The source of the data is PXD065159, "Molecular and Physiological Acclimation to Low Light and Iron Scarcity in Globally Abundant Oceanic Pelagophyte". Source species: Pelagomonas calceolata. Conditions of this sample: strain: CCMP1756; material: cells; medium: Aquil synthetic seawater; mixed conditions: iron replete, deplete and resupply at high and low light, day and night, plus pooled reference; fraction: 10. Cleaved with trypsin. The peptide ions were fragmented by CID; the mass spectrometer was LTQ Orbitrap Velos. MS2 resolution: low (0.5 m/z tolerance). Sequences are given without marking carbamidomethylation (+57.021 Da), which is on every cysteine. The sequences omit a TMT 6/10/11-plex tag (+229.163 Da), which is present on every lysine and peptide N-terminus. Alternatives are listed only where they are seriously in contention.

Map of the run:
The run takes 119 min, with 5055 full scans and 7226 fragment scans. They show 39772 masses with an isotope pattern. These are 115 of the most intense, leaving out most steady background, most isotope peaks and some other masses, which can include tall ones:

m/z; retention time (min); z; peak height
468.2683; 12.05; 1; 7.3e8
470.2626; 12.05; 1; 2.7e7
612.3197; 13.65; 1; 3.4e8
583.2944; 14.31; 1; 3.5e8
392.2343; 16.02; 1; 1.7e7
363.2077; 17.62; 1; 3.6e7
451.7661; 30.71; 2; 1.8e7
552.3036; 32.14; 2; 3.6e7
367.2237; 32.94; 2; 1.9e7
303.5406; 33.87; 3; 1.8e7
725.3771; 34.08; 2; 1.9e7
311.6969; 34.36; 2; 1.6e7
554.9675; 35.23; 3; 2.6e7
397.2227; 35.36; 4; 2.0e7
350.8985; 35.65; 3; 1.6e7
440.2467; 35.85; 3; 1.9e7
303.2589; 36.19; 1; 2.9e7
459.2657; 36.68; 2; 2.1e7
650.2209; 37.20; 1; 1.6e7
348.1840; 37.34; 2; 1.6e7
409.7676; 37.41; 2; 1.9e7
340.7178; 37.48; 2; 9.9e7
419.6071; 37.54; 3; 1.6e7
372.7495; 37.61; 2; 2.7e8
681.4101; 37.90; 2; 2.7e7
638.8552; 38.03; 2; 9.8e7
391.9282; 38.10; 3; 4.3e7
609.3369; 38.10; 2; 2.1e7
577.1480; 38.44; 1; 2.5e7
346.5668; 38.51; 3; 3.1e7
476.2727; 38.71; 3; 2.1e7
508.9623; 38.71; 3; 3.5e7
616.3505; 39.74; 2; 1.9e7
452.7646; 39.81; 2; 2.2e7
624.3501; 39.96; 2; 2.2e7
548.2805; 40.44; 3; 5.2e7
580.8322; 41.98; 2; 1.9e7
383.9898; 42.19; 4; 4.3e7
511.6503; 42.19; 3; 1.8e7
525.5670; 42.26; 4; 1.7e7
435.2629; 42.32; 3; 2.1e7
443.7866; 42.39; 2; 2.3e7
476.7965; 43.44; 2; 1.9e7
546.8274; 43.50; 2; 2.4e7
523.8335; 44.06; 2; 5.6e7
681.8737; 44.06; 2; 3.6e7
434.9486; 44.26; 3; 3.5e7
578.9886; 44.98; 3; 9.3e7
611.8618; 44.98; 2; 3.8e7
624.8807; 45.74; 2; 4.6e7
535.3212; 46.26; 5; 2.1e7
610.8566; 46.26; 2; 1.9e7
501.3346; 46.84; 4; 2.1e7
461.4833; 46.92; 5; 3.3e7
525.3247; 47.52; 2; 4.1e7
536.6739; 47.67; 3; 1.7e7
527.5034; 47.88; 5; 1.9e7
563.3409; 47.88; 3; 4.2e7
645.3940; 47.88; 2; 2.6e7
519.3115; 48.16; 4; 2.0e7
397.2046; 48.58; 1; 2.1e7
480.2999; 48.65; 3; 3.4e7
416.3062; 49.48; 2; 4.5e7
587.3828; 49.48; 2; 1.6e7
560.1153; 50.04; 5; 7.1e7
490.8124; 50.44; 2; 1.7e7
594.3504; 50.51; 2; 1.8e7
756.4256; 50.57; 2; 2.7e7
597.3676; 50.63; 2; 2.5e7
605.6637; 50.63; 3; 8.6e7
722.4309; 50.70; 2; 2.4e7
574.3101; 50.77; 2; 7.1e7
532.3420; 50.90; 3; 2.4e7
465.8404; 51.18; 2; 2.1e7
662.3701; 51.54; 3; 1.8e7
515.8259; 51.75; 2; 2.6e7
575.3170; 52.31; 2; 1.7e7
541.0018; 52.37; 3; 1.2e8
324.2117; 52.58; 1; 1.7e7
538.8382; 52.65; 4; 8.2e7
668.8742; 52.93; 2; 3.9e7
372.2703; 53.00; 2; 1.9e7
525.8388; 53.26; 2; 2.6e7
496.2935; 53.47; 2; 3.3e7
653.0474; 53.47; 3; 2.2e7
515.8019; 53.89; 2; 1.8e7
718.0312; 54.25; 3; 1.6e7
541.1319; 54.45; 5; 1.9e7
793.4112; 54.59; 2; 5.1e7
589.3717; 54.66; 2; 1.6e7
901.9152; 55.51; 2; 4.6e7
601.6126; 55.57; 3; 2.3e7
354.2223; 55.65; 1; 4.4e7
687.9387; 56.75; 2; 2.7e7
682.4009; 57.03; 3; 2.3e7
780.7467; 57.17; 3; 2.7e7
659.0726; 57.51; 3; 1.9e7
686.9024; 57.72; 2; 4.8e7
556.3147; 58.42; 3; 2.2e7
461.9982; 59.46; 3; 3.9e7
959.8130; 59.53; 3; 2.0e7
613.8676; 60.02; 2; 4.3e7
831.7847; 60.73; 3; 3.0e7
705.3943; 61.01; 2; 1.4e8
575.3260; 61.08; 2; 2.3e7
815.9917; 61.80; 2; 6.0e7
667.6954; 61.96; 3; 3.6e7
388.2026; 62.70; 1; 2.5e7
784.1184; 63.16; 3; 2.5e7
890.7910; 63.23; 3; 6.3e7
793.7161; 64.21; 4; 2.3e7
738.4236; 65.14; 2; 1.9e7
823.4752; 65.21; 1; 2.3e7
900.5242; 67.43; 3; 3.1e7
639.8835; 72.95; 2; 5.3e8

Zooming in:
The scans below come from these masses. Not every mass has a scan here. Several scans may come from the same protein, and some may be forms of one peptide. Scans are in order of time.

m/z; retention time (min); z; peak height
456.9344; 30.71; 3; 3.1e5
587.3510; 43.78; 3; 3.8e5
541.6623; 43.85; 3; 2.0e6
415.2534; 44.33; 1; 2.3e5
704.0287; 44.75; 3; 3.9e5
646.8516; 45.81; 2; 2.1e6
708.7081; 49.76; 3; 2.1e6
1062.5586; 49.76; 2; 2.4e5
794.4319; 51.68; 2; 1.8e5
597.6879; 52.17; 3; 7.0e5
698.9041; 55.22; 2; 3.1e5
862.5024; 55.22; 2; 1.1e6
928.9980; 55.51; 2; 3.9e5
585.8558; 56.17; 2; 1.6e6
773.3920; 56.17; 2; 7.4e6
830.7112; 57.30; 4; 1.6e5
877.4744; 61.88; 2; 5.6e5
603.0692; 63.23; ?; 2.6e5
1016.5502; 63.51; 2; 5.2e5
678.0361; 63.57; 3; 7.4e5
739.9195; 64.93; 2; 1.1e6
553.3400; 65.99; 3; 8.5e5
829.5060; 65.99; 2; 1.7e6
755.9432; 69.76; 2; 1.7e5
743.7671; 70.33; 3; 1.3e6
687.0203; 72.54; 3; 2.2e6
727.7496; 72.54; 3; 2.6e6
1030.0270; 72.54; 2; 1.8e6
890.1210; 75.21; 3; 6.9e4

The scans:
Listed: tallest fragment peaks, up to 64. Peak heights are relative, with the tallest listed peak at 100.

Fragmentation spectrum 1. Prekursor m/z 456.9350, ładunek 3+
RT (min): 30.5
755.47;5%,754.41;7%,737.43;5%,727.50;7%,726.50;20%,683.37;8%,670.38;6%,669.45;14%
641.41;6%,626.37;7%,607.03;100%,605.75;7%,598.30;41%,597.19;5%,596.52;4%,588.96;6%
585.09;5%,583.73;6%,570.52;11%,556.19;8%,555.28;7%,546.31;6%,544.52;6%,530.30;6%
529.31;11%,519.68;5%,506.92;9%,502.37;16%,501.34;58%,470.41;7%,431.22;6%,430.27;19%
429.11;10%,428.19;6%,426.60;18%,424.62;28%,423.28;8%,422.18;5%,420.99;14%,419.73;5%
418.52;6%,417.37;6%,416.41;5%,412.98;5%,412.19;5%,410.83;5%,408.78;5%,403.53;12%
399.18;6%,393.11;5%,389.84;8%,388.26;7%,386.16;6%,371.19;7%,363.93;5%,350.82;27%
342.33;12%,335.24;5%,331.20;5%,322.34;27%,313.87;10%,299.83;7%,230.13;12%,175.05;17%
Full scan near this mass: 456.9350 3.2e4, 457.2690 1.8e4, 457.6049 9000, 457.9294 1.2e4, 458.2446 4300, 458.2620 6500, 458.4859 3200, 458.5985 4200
Peptide call: TVAPAGPSAGRR [0.99]
Assignments:
y1 175.05
y3 388.26
y4^2 230.13
y5 546.31
y6^2 322.34
y7^2 350.82
y10^2 470.41
b2 430.27
b3 501.34
b5 669.45
b6 726.50
y5-17 529.31
y7-17 683.37
b7-18^2 403.53
b4 or b11^2 598.30
b2 iso1 431.22
b3 iso1 502.37
b5 iso1 670.38
b6 iso1 727.50

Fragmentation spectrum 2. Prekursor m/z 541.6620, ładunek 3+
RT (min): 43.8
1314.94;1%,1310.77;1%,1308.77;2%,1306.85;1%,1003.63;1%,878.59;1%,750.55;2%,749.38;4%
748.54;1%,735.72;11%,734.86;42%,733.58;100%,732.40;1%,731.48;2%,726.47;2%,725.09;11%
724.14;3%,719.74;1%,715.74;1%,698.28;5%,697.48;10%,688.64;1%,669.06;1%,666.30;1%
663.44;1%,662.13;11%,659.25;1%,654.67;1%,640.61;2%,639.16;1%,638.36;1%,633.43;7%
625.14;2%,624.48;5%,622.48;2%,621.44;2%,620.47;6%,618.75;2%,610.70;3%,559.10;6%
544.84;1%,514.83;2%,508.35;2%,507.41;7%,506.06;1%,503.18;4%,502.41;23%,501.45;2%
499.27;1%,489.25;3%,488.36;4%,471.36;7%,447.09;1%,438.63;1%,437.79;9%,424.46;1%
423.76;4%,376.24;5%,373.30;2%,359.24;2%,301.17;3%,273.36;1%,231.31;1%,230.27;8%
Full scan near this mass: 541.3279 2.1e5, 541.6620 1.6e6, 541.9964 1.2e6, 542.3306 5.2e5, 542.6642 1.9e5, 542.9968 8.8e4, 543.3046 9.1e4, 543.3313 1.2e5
Peptide call: ASKEEIMK [0.99]
Assignments:
y1 376.24
y2 507.41
y3 620.47
y4 749.38
y7^2 662.13
b1 301.17
b3^2 373.30
b4^2 437.79
b5^2 502.41
b6^2 559.10
b7^2 624.48
y1-17 359.24
y2 iso1 508.35
y3 iso1 621.44
y4 iso1 750.55

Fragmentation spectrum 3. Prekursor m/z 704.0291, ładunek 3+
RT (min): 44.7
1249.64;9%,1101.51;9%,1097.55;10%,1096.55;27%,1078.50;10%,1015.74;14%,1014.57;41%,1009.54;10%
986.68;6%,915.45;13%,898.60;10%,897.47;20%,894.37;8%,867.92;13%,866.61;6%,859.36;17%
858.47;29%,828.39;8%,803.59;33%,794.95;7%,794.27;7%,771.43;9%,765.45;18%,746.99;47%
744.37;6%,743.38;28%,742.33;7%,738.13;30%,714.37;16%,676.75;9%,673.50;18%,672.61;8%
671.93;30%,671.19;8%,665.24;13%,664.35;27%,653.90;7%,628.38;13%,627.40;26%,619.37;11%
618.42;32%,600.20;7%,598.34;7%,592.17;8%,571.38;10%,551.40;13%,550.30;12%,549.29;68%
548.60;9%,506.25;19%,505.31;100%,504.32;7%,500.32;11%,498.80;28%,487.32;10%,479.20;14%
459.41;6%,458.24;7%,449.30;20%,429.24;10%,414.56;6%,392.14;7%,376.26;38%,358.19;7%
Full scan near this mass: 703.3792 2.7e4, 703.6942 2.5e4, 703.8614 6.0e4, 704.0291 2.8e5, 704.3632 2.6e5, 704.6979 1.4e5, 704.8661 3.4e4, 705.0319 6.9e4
Peptide call: ATGPASGGSVSDEM[+15.9949]IEK [0.99]
Assignments:
y1 376.26
y2 505.31
y3 618.42
y4 765.45
y5 894.37
y6 1009.54
y7 1096.55
y8^2 598.34
y12^2 742.33
b5 627.40
b6 714.37
b7 771.43
b8 828.39
b9 915.45
b9^2 458.24
b10 1014.57
b11 1101.51
b11^2 551.40
b13^2 673.50
b14^2 746.99
b15^2 803.59
b16^2 867.92
y2-18 487.32
y7-18 1078.50
b9-18^2 449.30
b10-18^2 498.80
b13-18^2 664.35
a7 743.38
y2 iso1 506.25
y3 iso1 619.37
b5 iso1 628.38
b10 iso1 1015.74
y7 iso1 1097.55

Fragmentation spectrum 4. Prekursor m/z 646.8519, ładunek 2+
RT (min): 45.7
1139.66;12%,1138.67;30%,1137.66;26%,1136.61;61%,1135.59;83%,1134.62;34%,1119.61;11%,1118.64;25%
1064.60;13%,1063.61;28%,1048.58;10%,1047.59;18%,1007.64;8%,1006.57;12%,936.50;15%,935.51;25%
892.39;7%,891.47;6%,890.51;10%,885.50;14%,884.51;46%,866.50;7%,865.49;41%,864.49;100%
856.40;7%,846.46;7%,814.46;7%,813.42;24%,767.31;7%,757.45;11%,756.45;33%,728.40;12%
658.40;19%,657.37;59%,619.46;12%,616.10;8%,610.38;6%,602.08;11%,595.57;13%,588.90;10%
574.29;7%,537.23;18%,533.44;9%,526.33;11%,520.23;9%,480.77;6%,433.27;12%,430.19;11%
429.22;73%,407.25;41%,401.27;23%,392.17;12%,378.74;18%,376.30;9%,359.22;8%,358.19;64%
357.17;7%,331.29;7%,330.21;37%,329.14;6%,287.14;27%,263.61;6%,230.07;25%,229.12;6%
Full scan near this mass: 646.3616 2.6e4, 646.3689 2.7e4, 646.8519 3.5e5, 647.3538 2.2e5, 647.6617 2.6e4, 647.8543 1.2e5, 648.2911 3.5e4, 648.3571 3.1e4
Peptide call: GAAPMVGAYAR [0.99]
Assignments:
y5 537.23
y7 767.31
y8 864.49
y9 935.51
y10 1006.57
b1 287.14
b2 358.19
b3 429.22
b4 526.33
b5 657.37
b6 756.45
b7 813.42
b8 884.51
b9 1047.59
b10 1118.64
y2-17 229.12
y3-17 392.17
y5-17 520.23
y8-18 846.46
a2 330.21
a3 401.27
a6 728.40
b2 iso1 359.22
b3 iso1 430.19
b5 iso1 658.40
b6 iso1 757.45
b7 iso1 814.46
y8 iso1 865.49
b8 iso1 885.50
y9 iso1 936.50
y10 iso1 1007.64
b9 iso1 1048.58
b10 iso1 1119.61

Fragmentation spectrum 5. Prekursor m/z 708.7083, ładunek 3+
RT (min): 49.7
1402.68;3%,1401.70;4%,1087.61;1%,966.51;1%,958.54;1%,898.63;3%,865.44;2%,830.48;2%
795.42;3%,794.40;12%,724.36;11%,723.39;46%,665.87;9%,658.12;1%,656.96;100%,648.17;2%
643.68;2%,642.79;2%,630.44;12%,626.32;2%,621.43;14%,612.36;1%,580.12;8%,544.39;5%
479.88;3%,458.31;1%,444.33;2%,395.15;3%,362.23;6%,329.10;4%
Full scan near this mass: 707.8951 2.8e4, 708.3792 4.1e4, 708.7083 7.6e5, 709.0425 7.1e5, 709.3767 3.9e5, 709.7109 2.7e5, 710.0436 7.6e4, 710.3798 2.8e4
Peptide call: VTTVAEGAEATAAPPAEPGR [0.99]
Assignments:
y6 626.32
y7 723.39
y7^2 362.23
y8 794.40
y9 865.44
y10 966.51
y14^2 648.17
b6 830.48
b8 958.54
b8^2 479.88
b9 1087.61
b9^2 544.39
b10^2 580.12
b12^2 665.87
b13 1401.70
b11-18^2 621.43
b12-18^2 656.96
b4 or b11^2 630.44
y7 iso1 724.36
y8 iso1 795.42
b13 iso1 1402.68

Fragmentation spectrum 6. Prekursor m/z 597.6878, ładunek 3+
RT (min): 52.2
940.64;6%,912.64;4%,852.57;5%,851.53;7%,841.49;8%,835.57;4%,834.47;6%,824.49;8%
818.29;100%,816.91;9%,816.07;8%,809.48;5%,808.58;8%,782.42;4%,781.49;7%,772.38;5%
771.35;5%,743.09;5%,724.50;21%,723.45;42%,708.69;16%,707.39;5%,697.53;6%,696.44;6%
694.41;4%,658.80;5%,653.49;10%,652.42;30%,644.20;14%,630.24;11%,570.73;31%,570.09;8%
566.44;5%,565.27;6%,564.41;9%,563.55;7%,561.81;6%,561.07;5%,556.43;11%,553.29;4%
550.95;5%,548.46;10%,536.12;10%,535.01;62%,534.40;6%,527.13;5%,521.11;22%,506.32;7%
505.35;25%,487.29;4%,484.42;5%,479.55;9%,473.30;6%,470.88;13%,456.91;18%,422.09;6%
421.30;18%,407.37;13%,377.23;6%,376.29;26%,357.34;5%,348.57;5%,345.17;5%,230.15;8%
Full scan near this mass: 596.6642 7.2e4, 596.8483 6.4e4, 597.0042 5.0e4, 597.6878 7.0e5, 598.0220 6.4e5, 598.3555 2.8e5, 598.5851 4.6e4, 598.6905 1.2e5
Peptide call: DRIVQVQAFEK [0.99]
Assignments:
y1 376.29
y2 505.35
y3 652.42
y4 723.45
y5 851.53
b1 345.17
b5 841.49
b5^2 421.30
b6 940.64
b6^2 470.88
b7^2 535.01
b8^2 570.73
b9^2 644.20
b10^2 708.69
y2-18 487.29
b4-17 696.44
b5-17 824.49
a2 473.30
y1 iso1 377.23
y2 iso1 506.32
y3 iso1 653.49
y4 iso1 724.50

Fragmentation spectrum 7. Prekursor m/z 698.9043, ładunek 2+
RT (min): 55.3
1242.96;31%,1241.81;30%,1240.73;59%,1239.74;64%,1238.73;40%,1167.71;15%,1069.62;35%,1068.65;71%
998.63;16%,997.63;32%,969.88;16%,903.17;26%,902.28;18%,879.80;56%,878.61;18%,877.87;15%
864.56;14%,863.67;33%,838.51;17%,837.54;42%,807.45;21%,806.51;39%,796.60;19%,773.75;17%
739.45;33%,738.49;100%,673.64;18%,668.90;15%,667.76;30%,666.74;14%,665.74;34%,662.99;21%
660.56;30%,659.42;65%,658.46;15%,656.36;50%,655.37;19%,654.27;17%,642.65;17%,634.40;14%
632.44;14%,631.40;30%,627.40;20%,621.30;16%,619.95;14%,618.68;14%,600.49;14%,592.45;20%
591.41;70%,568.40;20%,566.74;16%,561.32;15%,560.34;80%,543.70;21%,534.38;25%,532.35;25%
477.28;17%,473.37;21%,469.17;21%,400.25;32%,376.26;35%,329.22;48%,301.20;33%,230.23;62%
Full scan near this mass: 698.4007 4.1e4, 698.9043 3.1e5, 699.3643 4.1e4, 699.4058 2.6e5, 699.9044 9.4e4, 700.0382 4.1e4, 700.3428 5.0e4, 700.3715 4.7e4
Peptide call: VACVFGGTK [0.99]
Assignments:
y1 376.26
y2 477.28
y3 534.38
y4 591.41
y5 738.49
y6 837.54
y7 997.63
y8 1068.65
b1 329.22
b2 400.25
b3 560.34
b4 659.42
b5 806.51
a1 301.20
a3 532.35
a4 631.40
b3 iso1 561.32
y4 iso1 592.45
b4 iso1 660.56
y5 iso1 739.45
b5 iso1 807.45
y6 iso1 838.51
y7 iso1 998.63
y8 iso1 1069.62

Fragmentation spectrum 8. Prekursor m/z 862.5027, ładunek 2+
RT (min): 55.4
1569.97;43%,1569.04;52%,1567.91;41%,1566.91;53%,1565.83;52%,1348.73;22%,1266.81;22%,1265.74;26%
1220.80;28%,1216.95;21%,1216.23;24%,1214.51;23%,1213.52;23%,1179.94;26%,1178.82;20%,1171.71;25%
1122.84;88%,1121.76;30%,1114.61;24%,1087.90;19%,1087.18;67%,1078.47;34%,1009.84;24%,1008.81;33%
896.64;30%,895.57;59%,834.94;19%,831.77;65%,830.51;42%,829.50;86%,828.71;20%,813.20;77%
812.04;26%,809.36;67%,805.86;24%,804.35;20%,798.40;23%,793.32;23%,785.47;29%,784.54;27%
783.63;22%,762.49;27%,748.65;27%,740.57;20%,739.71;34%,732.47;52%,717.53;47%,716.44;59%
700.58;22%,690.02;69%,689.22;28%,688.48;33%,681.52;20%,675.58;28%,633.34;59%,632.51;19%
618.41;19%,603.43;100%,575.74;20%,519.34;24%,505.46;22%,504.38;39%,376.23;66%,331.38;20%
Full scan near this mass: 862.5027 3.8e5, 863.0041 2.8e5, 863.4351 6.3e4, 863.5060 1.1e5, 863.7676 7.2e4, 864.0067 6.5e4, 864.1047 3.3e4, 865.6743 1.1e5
Peptide call: TQSGLIYEVQK [0.99]
Assignments:
y1 376.23
y2 504.38
y3 603.43
y4 732.47
y5 895.57
y6 1008.81
y7 1121.76
y8 1178.82
y9 1265.74
y9^2 633.34
b1 331.38
b5 716.44
b6 829.50
b9 1220.80
b10 1348.73
b6 iso1 830.51
y5 iso1 896.64
y6 iso1 1009.84
y9 iso1 1266.81

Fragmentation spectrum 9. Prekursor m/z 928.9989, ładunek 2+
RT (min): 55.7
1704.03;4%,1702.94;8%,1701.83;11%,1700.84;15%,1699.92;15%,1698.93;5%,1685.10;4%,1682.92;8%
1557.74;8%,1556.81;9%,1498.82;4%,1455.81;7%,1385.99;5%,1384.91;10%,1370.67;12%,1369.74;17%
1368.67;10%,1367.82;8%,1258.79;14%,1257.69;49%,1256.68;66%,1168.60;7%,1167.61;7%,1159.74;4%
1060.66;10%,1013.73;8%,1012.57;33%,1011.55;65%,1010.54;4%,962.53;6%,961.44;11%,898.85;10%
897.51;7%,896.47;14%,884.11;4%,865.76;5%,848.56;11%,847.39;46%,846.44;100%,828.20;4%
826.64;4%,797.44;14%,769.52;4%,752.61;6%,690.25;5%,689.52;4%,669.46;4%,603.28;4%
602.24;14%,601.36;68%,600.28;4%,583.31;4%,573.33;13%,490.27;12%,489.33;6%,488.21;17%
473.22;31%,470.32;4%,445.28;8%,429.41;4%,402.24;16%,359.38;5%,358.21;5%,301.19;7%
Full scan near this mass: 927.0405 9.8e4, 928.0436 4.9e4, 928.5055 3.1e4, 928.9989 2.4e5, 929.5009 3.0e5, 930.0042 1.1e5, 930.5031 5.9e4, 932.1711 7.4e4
Peptide call: ATAQPVVDGVSDELAR [0.99]
Assignments:
y4 488.21
y5 603.28
y6 690.25
y8 846.44
y9 961.44
y10 1060.66
y12 1256.68
y14 1455.81
y15 1556.81
b1 301.19
b2 402.24
b3 473.22
b4 601.36
b6 797.44
b7 896.47
b8 1011.55
b10 1167.61
b12 1369.74
b13 1498.82
b15 1682.92
y4-18 470.32
b4-18 583.31
a3 445.28
a4 573.33
a6 769.52
y4 iso1 489.33
b4 iso1 602.24
y8 iso1 847.39
b7 iso1 897.51
y9 iso1 962.53
b8 iso1 1012.57
y12 iso1 1257.69
b12 iso1 1370.67
y15 iso1 1557.74

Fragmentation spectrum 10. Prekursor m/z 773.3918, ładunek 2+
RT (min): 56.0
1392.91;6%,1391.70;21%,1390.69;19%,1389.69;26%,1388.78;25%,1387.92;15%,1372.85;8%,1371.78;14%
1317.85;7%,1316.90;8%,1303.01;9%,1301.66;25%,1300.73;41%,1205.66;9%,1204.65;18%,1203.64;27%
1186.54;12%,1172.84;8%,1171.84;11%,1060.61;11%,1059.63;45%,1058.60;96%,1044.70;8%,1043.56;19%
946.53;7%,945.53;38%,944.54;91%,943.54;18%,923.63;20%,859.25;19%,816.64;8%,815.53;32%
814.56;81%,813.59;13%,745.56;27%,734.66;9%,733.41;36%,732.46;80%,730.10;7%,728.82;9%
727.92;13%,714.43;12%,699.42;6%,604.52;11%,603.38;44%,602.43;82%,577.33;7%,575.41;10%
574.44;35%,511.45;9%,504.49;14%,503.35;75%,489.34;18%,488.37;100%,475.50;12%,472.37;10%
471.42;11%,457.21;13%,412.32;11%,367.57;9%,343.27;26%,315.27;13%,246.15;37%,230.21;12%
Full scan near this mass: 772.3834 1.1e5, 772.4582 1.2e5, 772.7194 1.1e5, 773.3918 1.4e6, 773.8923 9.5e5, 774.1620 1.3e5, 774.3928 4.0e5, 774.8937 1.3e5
Peptide call: LCVPDEDLEAR [0.99]
Assignments:
y2 246.15
y4 488.37
y5 603.38
y6 732.46
y8 944.54
y9 1043.56
y10 1203.64
b1 343.27
b2 503.35
b3 602.43
b4 699.42
b5 814.56
b6 943.54
b7 1058.60
b9 1300.73
b10 1371.78
y4-17 471.42
y6-18 714.43
y10-17 1186.54
a1 315.27
a2 475.50
a3 574.44
y4 iso1 489.34
b2 iso1 504.49
y5 iso1 604.52
y6 iso1 733.41
b5 iso1 815.53
y8 iso1 945.53
y9 iso1 1044.70
b7 iso1 1059.63
y10 iso1 1204.65
b9 iso1 1301.66
b10 iso1 1372.85

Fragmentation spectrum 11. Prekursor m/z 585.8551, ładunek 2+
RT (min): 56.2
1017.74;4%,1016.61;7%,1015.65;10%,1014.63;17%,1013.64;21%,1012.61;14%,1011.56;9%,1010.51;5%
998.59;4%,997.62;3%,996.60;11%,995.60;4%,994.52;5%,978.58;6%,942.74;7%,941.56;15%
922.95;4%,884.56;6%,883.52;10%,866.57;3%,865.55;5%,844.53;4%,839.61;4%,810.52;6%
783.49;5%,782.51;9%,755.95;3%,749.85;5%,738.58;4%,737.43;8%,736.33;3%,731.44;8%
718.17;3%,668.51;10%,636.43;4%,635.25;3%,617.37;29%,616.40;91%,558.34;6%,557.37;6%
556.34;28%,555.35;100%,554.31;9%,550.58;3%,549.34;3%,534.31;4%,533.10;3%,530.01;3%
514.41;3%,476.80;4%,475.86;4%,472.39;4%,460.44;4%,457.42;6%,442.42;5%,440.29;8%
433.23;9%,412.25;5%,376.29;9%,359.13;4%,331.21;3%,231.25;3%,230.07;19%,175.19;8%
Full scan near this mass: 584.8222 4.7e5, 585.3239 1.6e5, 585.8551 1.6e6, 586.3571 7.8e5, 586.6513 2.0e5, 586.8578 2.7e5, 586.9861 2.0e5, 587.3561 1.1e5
Peptide call: PLDINTIR [0.99]
Assignments:
y1 175.19
y5 616.40
y6 731.44
y7 844.53
b2 440.29
b3 555.35
b4 668.51
b5 782.51
b6 883.52
b7 996.60
b6-18 865.55
b7-18 978.58
a2 412.25
b3 iso1 556.34
y5 iso1 617.37
b5 iso1 783.49
b6 iso1 884.56
b7 iso1 997.62

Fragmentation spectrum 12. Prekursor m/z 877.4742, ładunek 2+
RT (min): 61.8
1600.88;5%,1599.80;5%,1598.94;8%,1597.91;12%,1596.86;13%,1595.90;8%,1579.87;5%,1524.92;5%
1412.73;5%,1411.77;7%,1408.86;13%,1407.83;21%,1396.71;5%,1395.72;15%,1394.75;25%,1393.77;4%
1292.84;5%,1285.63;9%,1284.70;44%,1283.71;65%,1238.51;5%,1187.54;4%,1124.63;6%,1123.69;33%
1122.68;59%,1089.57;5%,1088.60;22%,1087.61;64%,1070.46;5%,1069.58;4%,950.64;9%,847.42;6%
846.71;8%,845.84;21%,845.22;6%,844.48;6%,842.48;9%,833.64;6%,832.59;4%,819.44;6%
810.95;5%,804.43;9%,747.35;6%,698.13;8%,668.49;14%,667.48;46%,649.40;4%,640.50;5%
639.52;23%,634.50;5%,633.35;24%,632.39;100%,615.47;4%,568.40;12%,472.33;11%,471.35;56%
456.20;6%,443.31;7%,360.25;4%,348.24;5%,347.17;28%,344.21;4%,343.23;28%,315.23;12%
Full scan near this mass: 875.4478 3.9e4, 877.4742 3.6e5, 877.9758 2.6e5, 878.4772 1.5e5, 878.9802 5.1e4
Peptide call: IQPVPWGDGIDTAR [0.99]
Assignments:
y3 347.17
y6 632.39
y7 747.35
y8 804.43
y10 1087.61
y12 1283.71
y13 1411.77
b1 343.23
b2 471.35
b3 568.40
b4 667.48
b6 950.64
b8 1122.68
b10 1292.84
b11 1407.83
b13 1579.87
y6-17 615.47
y10-18 1069.58
y10-17 1070.46
y13-18 1393.77
y13-17 1394.75
b4-18 649.40
a1 315.23
a2 443.31
a4 639.52
b2 iso1 472.33
y6 iso1 633.35
b4 iso1 668.49
y10 iso1 1088.60
b8 iso1 1123.69
y12 iso1 1284.70
y13-17 iso1 1395.72
b11 iso1 1408.86
y13 iso1 1412.73

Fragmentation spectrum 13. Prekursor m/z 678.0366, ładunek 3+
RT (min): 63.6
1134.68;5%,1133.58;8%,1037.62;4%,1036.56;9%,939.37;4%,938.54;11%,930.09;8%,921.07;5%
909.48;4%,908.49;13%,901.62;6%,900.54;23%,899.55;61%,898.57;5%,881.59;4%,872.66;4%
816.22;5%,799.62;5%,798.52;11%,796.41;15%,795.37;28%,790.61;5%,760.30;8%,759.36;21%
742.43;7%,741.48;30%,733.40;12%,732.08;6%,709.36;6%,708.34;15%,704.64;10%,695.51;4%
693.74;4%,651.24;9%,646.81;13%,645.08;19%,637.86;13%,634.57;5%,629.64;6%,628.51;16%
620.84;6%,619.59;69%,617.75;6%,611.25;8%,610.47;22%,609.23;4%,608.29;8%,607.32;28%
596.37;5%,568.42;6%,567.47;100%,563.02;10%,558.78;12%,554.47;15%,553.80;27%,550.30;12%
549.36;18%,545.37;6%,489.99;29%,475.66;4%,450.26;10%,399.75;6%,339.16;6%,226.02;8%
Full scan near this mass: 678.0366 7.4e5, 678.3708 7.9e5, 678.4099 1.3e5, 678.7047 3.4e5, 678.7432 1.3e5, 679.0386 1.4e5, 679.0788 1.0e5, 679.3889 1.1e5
Peptide call: IVDALGTPQLSTGDM[+15.9949]LR [0.99]
Assignments:
y4 550.30
y5 607.32
y6 708.34
y7 795.37
y8 908.49
y9 1036.56
y10 1133.58
y10^2 567.47
y11^2 617.75
y12^2 646.81
b4 628.51
b5 741.48
b6 798.52
b7 899.55
b7^2 450.26
b9^2 563.02
b10^2 619.59
b7-18 881.59
b8-18^2 489.99
b9-18^2 553.80
b12-18^2 704.64
b14-18^2 790.61
y10-17^2 or y10-18^2 558.78
b10-18^2 or b4-18 610.47
y5 iso1 608.29
b4 iso1 629.64
y6 iso1 709.36
b5 iso1 742.43
y7 iso1 796.41
b7 iso1 900.54
y8 iso1 909.48
y9 iso1 1037.62
y10 iso1 1134.68

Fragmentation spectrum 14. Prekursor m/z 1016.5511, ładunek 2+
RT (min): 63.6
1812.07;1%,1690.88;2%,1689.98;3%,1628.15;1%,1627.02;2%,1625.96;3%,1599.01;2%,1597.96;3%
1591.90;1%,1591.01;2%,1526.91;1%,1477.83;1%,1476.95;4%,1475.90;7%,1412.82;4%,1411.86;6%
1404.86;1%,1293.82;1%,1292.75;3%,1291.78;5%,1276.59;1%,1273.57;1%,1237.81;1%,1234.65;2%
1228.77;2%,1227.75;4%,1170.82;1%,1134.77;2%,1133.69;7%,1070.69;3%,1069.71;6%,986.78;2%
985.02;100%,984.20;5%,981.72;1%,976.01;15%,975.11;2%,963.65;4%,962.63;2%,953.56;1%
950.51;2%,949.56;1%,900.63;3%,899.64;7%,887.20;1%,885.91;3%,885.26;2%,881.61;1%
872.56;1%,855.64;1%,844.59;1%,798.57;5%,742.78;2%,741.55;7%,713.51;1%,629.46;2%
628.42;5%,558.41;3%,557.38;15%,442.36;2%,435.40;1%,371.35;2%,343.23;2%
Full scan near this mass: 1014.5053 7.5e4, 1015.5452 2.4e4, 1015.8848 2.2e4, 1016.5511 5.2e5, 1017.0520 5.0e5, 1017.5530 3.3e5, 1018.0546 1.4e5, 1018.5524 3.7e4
The same neutral mass as scan 13, at another charge and at about the same time. The peaks in common include that scan's b4, b5, b6, b7 and y10.
Peptide call: IVDALGTPQLSTGDM[+15.9949]LR [0.99]
Assignments:
y10 1133.69
y12 1291.78
y14 1475.90
y16 1689.98
b3 557.38
b4 628.42
b5 741.55
b6 798.57
b7 899.64
b10 1237.81
b14 1597.96
b3 iso1 558.41
b4 iso1 629.46
b7 iso1 900.63
y10 iso1 1134.77
y12 iso1 1292.75
y14 iso1 1476.95
b14 iso1 1599.01
y16 iso1 1690.88

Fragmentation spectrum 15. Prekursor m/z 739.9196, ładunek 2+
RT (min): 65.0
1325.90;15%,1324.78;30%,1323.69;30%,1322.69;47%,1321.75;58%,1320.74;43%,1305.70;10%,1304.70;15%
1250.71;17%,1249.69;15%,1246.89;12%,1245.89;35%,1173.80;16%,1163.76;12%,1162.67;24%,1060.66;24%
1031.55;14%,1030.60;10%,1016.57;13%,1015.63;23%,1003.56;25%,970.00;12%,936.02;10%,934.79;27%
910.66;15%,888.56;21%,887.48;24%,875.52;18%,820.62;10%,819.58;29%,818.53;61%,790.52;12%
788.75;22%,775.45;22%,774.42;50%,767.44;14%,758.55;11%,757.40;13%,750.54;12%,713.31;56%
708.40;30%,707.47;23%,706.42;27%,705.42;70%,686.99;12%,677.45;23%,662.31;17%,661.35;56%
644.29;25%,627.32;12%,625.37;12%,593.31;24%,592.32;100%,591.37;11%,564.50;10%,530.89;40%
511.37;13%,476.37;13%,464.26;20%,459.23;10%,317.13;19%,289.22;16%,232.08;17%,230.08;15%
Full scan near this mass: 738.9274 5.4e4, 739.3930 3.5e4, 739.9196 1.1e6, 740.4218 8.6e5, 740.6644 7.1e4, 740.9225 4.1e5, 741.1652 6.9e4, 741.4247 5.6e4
Peptide call: SFQIIGQGLMR [0.99]
Assignments:
y4 476.37
y6 661.35
y7 774.42
y8 887.48
y9 1015.63
y10 1162.67
b1 317.13
b2 464.26
b3 592.32
b4 705.42
b5 818.53
b6 875.52
b7 1003.56
b8 1060.66
b9 1173.80
b10 1304.70
y4-17 459.23
y6-17 644.29
y7-17 757.40
a1 289.22
a4 677.45
a5 790.52
b3 iso1 593.31
y6 iso1 662.31
b4 iso1 706.42
y7 iso1 775.45
b5 iso1 819.58
y9 iso1 1016.57
y10 iso1 1163.76
b10 iso1 1305.70

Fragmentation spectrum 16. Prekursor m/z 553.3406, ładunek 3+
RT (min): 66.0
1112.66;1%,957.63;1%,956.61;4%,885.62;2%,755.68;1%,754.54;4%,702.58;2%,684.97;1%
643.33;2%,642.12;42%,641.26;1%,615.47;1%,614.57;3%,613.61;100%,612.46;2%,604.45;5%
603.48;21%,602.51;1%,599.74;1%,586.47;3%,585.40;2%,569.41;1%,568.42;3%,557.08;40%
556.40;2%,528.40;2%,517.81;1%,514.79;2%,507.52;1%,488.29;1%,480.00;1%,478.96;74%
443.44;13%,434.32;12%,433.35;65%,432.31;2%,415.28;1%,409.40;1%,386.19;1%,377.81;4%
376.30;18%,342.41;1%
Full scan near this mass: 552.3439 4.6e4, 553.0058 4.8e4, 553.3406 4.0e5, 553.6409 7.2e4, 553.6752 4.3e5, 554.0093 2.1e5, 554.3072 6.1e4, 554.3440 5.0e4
Peptide call: GVSLPAMAVGLGK [0.99]
Assignments:
y1 376.30
y2 433.35
y4 603.48
b6 754.54
b6^2 377.81
b7 885.62
b7^2 443.44
b8 956.61
b8^2 478.96
b10 1112.66
b10^2 557.08
b11^2 613.61
b12^2 642.12
b4-18 568.42
y2 iso1 434.32
b4-18 iso1 569.41
b6 iso1 755.68
b8 iso1 957.63

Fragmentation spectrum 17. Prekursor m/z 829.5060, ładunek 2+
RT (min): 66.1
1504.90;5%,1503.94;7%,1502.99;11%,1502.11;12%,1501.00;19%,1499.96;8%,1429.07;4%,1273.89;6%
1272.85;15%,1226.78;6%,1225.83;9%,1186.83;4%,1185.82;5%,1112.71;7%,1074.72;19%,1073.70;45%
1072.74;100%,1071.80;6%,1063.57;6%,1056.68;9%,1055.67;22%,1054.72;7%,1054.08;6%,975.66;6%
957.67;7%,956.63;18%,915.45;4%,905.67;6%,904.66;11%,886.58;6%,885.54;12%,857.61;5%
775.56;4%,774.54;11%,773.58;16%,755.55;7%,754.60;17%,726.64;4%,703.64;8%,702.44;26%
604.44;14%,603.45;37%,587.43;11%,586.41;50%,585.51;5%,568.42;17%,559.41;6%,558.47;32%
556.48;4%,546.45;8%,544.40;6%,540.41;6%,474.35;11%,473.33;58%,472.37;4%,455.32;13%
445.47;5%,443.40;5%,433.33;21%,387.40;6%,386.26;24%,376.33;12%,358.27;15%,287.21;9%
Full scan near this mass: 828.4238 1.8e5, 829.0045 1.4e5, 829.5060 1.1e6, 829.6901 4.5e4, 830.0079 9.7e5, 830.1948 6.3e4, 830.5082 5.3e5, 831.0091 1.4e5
The same neutral mass as scan 16, in a different charge state and at about the same time. Shared peaks include that scan's b6, b7, b8, b10, y1, y2 and y4.
Peptide call: GVSLPAMAVGLGK [0.99]
Assignments:
y1 376.33
y2 433.33
y3 546.45
y4 603.45
y5 702.44
y6 773.58
y7 904.66
y8 975.66
y9 1072.74
y10 1185.82
y11 1272.85
b1 287.21
b2 386.26
b3 473.33
b4 586.41
b6 754.60
b7 885.54
b8 956.63
b9 1055.67
b10 1112.71
b11 1225.83
y4-18 585.51
y9-18 1054.72
b3-18 455.32
b4-18 568.42
a3 445.47
a4 558.47
a7 857.61
a2 or y1-18 358.27
b3 iso1 474.35
b4 iso1 587.43
y4 iso1 604.44
y7 iso1 905.67
b9 iso1 1056.68
y9 iso1 1073.70
y10 iso1 1186.83
b11 iso1 1226.78
y11 iso1 1273.89

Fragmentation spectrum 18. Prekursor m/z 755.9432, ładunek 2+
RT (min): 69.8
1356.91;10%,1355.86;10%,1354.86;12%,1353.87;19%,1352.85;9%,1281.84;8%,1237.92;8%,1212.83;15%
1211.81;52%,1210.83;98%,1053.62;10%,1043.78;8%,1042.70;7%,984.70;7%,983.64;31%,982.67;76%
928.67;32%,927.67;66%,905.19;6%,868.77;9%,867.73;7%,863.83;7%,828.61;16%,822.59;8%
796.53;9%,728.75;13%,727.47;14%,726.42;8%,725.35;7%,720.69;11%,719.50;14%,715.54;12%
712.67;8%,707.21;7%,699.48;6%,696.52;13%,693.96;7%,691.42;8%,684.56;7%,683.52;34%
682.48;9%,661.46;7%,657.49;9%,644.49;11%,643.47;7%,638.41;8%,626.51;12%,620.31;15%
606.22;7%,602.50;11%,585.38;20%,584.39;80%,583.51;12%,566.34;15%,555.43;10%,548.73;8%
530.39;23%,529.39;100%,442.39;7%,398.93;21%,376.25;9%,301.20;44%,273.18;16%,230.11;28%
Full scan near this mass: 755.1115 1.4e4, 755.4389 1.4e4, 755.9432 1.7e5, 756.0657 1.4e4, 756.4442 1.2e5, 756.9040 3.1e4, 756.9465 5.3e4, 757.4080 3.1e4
Peptide call: APADVLADIAAVR [0.99]
Assignments:
y5 529.39
y6 644.49
y7 715.54
y8 828.61
y9 927.67
y10 1042.70
y12 1210.83
y12^2 606.22
b1 301.20
b4 584.39
b5 683.52
b6 796.53
b7 867.73
b8 982.67
b11 1237.92
y6-18 626.51
b4-18 566.34
a1 273.18
y5 iso1 530.39
b4 iso1 585.38
b5 iso1 684.56
y9 iso1 928.67
b8 iso1 983.64
y12 iso1 1211.81

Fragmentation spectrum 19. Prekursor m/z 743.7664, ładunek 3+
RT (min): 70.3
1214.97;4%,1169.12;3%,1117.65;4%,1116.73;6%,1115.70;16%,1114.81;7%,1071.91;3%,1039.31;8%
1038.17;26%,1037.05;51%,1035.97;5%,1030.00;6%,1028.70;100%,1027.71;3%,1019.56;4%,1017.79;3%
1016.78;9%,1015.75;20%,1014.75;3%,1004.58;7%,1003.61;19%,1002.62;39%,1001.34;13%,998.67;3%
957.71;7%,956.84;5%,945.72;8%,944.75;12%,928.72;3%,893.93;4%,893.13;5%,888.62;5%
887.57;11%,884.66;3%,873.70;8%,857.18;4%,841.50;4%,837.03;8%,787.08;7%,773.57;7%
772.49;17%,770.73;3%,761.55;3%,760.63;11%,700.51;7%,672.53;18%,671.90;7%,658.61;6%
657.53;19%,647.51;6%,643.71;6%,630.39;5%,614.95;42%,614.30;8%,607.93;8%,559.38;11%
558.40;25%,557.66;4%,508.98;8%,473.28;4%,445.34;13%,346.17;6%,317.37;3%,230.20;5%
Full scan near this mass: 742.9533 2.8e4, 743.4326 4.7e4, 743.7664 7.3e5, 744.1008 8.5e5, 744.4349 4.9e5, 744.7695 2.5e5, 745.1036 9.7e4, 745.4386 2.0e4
Peptide call: SGALVDDDLVAAIIKDR [0.99]
Assignments:
y3 647.51
y4 760.63
y5 873.70
y6 944.75
y7 1015.75
y8 1114.81
y12^2 787.08
y14^2 893.13
y15^2 928.72
b1 317.37
b3 445.34
b5 657.53
b6 772.49
b7 887.57
b8 1002.62
b9 1115.70
b10^2 607.93
b5 iso1 658.61
y4 iso1 761.55
b6 iso1 773.57
b7 iso1 888.62
y6 iso1 945.72
b8 iso1 1003.61
y7 iso1 1016.78
b9 iso1 1116.73

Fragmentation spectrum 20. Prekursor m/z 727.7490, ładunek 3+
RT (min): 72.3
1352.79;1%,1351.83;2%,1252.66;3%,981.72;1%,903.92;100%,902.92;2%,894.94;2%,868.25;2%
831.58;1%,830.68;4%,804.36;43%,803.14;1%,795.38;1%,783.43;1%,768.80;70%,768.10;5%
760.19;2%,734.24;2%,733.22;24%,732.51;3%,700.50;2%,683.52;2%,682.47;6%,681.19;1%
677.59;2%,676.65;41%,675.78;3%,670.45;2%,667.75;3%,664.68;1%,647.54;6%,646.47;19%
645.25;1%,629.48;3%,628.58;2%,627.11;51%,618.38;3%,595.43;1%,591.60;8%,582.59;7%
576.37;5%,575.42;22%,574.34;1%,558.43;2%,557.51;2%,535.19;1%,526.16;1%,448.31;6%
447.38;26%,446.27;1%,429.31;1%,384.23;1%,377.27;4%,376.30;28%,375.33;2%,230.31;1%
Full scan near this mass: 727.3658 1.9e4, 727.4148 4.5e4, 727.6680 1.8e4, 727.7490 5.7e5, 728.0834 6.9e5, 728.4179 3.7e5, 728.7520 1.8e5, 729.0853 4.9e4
Peptide call: FFASPSDSLAVLAAQAK [0.99]
Assignments:
y1 376.30
y2 447.38
y3 575.42
y4 646.47
y6 830.68
b3 595.43
b4 682.47
b9^2 591.60
b10 1252.66
b10^2 627.11
b11 1351.83
b11^2 676.65
b12^2 733.22
b13^2 768.80
b14^2 804.36
b15^2 868.25
b16^2 903.92
y3-17 558.43
y4-18 628.58
y4-17 629.48
b9-18^2 582.59
y2 iso1 448.31
y3 iso1 576.37
y4 iso1 647.54
b4 iso1 683.52
y6 iso1 831.58
b11 iso1 1352.79

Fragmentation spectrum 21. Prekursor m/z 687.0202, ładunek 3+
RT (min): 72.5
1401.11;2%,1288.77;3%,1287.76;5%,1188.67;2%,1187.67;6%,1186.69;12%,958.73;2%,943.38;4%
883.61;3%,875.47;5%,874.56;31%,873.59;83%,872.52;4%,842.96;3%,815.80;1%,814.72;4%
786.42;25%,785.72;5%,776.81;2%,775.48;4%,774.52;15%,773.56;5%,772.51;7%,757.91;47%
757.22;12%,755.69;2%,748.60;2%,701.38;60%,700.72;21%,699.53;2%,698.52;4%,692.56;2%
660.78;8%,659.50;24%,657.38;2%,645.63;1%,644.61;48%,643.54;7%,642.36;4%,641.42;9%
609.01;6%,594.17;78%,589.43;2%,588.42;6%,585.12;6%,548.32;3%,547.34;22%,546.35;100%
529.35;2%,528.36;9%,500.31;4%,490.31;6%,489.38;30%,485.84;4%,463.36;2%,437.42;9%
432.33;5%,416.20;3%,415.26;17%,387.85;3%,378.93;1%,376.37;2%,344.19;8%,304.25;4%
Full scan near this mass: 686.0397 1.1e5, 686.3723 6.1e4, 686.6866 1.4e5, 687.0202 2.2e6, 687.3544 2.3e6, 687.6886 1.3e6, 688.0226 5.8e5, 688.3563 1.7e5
Peptide call: GSDVWVPMDAILGGQER [0.99]
Assignments:
y2 304.25
y3 432.33
y5 546.35
y6 659.50
y7 772.51
y9 958.73
y11 1186.69
y11^2 594.17
y12^2 643.54
b4 588.42
b5 774.52
b6 873.59
b6^2 437.42
b9^2 609.01
b10 1287.76
b10^2 644.61
b11^2 700.72
b12^2 757.22
b14^2 814.72
y3-17 415.26
y5-18 528.36
y6-18 641.42
b12-18^2 748.60
y4 or b3 489.38
y3-17 iso1 416.20
y5 iso1 547.34
b4 iso1 589.43
y6-18 iso1 642.36
b5 iso1 775.48
b6 iso1 874.56
y11 iso1 1187.67
b10 iso1 1288.77

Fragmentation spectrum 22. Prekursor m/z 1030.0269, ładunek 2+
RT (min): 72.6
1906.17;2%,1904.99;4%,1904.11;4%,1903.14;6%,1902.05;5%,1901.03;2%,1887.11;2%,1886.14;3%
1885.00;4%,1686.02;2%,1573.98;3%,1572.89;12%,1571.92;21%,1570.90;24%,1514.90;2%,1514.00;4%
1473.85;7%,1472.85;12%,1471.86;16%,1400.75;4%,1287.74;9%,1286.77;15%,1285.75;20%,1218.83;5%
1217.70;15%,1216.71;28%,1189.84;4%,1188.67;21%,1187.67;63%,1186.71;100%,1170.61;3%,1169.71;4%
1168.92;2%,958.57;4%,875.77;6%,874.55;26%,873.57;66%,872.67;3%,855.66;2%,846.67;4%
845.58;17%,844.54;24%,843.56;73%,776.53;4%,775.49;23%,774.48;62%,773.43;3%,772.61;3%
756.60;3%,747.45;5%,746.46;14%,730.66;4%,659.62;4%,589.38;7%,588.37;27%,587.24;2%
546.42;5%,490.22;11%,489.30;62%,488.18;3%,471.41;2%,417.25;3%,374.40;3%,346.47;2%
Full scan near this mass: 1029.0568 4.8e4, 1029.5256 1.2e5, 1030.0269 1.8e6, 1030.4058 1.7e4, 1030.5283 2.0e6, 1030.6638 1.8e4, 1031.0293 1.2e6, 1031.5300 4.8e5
The same neutral mass as scan 21, in a different charge state and at about the same time. The peaks in common include that scan's b5, b6, b10, y5, y6, y7, y9 and y11.
Peptide call: GSDVWVPMDAILGGQER [0.99]
Assignments:
y5 546.42
y6 659.62
y7 772.61
y8 843.56
y9 958.57
y11 1186.71
y12 1285.75
y13 1471.86
y15 1686.02
b2 374.40
b4 588.37
b5 774.48
b6 873.57
b9 1216.71
b10 1287.74
b11 1400.75
b12 1514.00
b16 1885.00
y11-17 1169.71
b5-18 756.60
b6-18 855.66
a5 746.46
y4 or b3 489.30
y14 or b13 1570.90
b4 iso1 589.38
b5 iso1 775.49
y8 iso1 844.54
b6 iso1 874.55
y11-17 iso1 1170.61
y11 iso1 1187.67
b9 iso1 1217.70
y12 iso1 1286.77
y13 iso1 1472.85
b12 iso1 1514.90
b16 iso1 1886.14

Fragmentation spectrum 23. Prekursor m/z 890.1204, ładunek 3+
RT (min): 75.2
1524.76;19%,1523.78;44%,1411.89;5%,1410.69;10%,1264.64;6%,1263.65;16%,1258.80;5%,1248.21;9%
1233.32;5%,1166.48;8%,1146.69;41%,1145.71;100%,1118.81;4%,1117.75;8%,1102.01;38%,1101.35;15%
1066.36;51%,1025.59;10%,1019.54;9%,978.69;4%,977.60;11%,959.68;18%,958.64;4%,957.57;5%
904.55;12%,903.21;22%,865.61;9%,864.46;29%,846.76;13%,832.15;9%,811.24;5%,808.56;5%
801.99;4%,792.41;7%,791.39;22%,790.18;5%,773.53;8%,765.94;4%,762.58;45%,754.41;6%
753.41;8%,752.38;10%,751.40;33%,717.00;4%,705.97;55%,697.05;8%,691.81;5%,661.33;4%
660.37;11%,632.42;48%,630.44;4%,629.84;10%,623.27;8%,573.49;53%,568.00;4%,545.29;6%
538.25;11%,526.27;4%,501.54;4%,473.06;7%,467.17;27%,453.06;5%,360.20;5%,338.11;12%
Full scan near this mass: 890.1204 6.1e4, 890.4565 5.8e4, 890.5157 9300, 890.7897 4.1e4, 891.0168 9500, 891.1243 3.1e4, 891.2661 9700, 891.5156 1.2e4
Peptide call: ACSSGVLDDEFLPAILNVAEYR [0.99]
Assignments:
y2 338.11
y3 467.17
y4 538.25
y6 751.40
y7 864.46
y8 977.60
y10 1145.71
y10^2 573.49
y11 1258.80
y11^2 629.84
b6 791.39
b7 904.55
b8 1019.54
b10 1263.65
b10^2 632.42
b11 1410.69
b11^2 705.97
b12 1523.78
b12^2 762.58
b14^2 846.76
b15^2 903.21
b16^2 959.68
b18^2 1066.36
b19^2 1102.01
b20^2 1166.48
b11-18^2 697.05
b13-18^2 801.99
y6 iso1 752.38
b6 iso1 792.41
y7 iso1 865.61
y8 iso1 978.69
y10 iso1 1146.69
b10 iso1 1264.64
b12 iso1 1524.76

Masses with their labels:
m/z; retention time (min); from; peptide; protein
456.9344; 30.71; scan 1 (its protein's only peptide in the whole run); TVAPAGPSAGRR; Uncharacterized protein (A0A7S4E4A8) (rests on one peptide)
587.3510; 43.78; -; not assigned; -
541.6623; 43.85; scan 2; ASKEEIMK; serine--tRNA ligase (A0A7S3ZR42)
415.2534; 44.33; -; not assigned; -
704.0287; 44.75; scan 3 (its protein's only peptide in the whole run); ATGPASGGSVSDEM[+15.9949]IEK; Dimethylmenaquinone methyltransferase (A0A8J2SZ01) (rests on one peptide)
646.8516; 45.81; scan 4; GAAPMVGAYAR; Acyl-coenzyme A dehydrogenase (A0A7S3ZTP2)
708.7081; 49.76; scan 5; VTTVAEGAEATAAPPAEPGR; Adenylate kinase active site lid domain-containing protein (A0A8J2X4Y9)
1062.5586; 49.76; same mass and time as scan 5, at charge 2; VTTVAEGAEATAAPPAEPGR; Adenylate kinase active site lid domain-containing protein (A0A8J2X4Y9)
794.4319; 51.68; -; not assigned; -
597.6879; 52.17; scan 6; DRIVQVQAFEK; Acyl-coenzyme A dehydrogenase (A0A7S3ZTP2)
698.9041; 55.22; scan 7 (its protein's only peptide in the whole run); VACVFGGTK; ATP-dependent RNA helicase (A0A8J2X069) (rests on one peptide)
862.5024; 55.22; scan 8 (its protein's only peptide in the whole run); TQSGLIYEVQK; peptidylprolyl isomerase (A0A8J2S953) (rests on one peptide)
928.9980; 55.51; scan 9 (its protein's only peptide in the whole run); ATAQPVVDGVSDELAR; Uncharacterized protein (A0A8J2SR19) (rests on one peptide)
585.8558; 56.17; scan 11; PLDINTIR; serine--tRNA ligase (A0A7S3ZR42)
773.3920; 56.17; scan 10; LCVPDEDLEAR; Adenylate kinase active site lid domain-containing protein (A0A8J2X4Y9)
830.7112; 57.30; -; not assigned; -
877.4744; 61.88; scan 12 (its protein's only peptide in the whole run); IQPVPWGDGIDTAR; Uncharacterized protein (A0A7S4EAQ9) (rests on one peptide)
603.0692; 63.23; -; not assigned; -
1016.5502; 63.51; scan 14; IVDALGTPQLSTGDM[+15.9949]LR; Adenylate kinase active site lid domain-containing protein (A0A8J2X4Y9)
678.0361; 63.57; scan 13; IVDALGTPQLSTGDM[+15.9949]LR; Adenylate kinase active site lid domain-containing protein (A0A8J2X4Y9)
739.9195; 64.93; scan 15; SFQIIGQGLMR; Acyl-coenzyme A dehydrogenase (A0A7S3ZTP2)
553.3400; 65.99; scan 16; GVSLPAMAVGLGK; Acyl-coenzyme A dehydrogenase (A0A7S3ZTP2)
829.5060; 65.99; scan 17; GVSLPAMAVGLGK; Acyl-coenzyme A dehydrogenase (A0A7S3ZTP2)
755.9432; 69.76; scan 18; APADVLADIAAVR; G domain-containing protein (A0A8J2SHP4)
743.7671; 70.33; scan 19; SGALVDDDLVAAIIKDR; Adenylate kinase active site lid domain-containing protein (A0A8J2X4Y9)
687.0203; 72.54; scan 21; GSDVWVPMDAILGGQER; Acyl-coenzyme A dehydrogenase (A0A7S3ZTP2)
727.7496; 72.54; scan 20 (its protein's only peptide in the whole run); FFASPSDSLAVLAAQAK; phosphoglucomutase (alpha-D-glucose-1,6-bisphosphate-dependent) (A0A8J2WYJ8) (rests on one peptide)
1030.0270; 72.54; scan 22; GSDVWVPMDAILGGQER; Acyl-coenzyme A dehydrogenase (A0A7S3ZTP2)
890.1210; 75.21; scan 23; ACSSGVLDDEFLPAILNVAEYR; BART domain-containing protein (A0A8J2T0W0)

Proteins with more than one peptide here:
- Scans 2 and 11: 2 peptides of serine--tRNA ligase (PCAL00307_LOCUS6665, A0A7S3ZR42). These scans cover residues 61-68 and 531-538 of its 669 residues.
- Scans 4, 6, 15, 16, 17, 21 and 22: 5 peptides of Acyl-coenzyme A dehydrogenase (PCAL00307_LOCUS9103, A0A7S3ZTP2). These scans cover residues 295-311, 328-351, 458-468 and 736-746 of its 780 residues.
- Scans 5, 10, 13, 14 and 19: 4 peptides of Adenylate kinase active site lid domain-containing protein (PECAL_4P23440, A0A8J2X4Y9). These scans cover residues 15-34, 54-70, 89-105 and 147-157 of its 259 residues.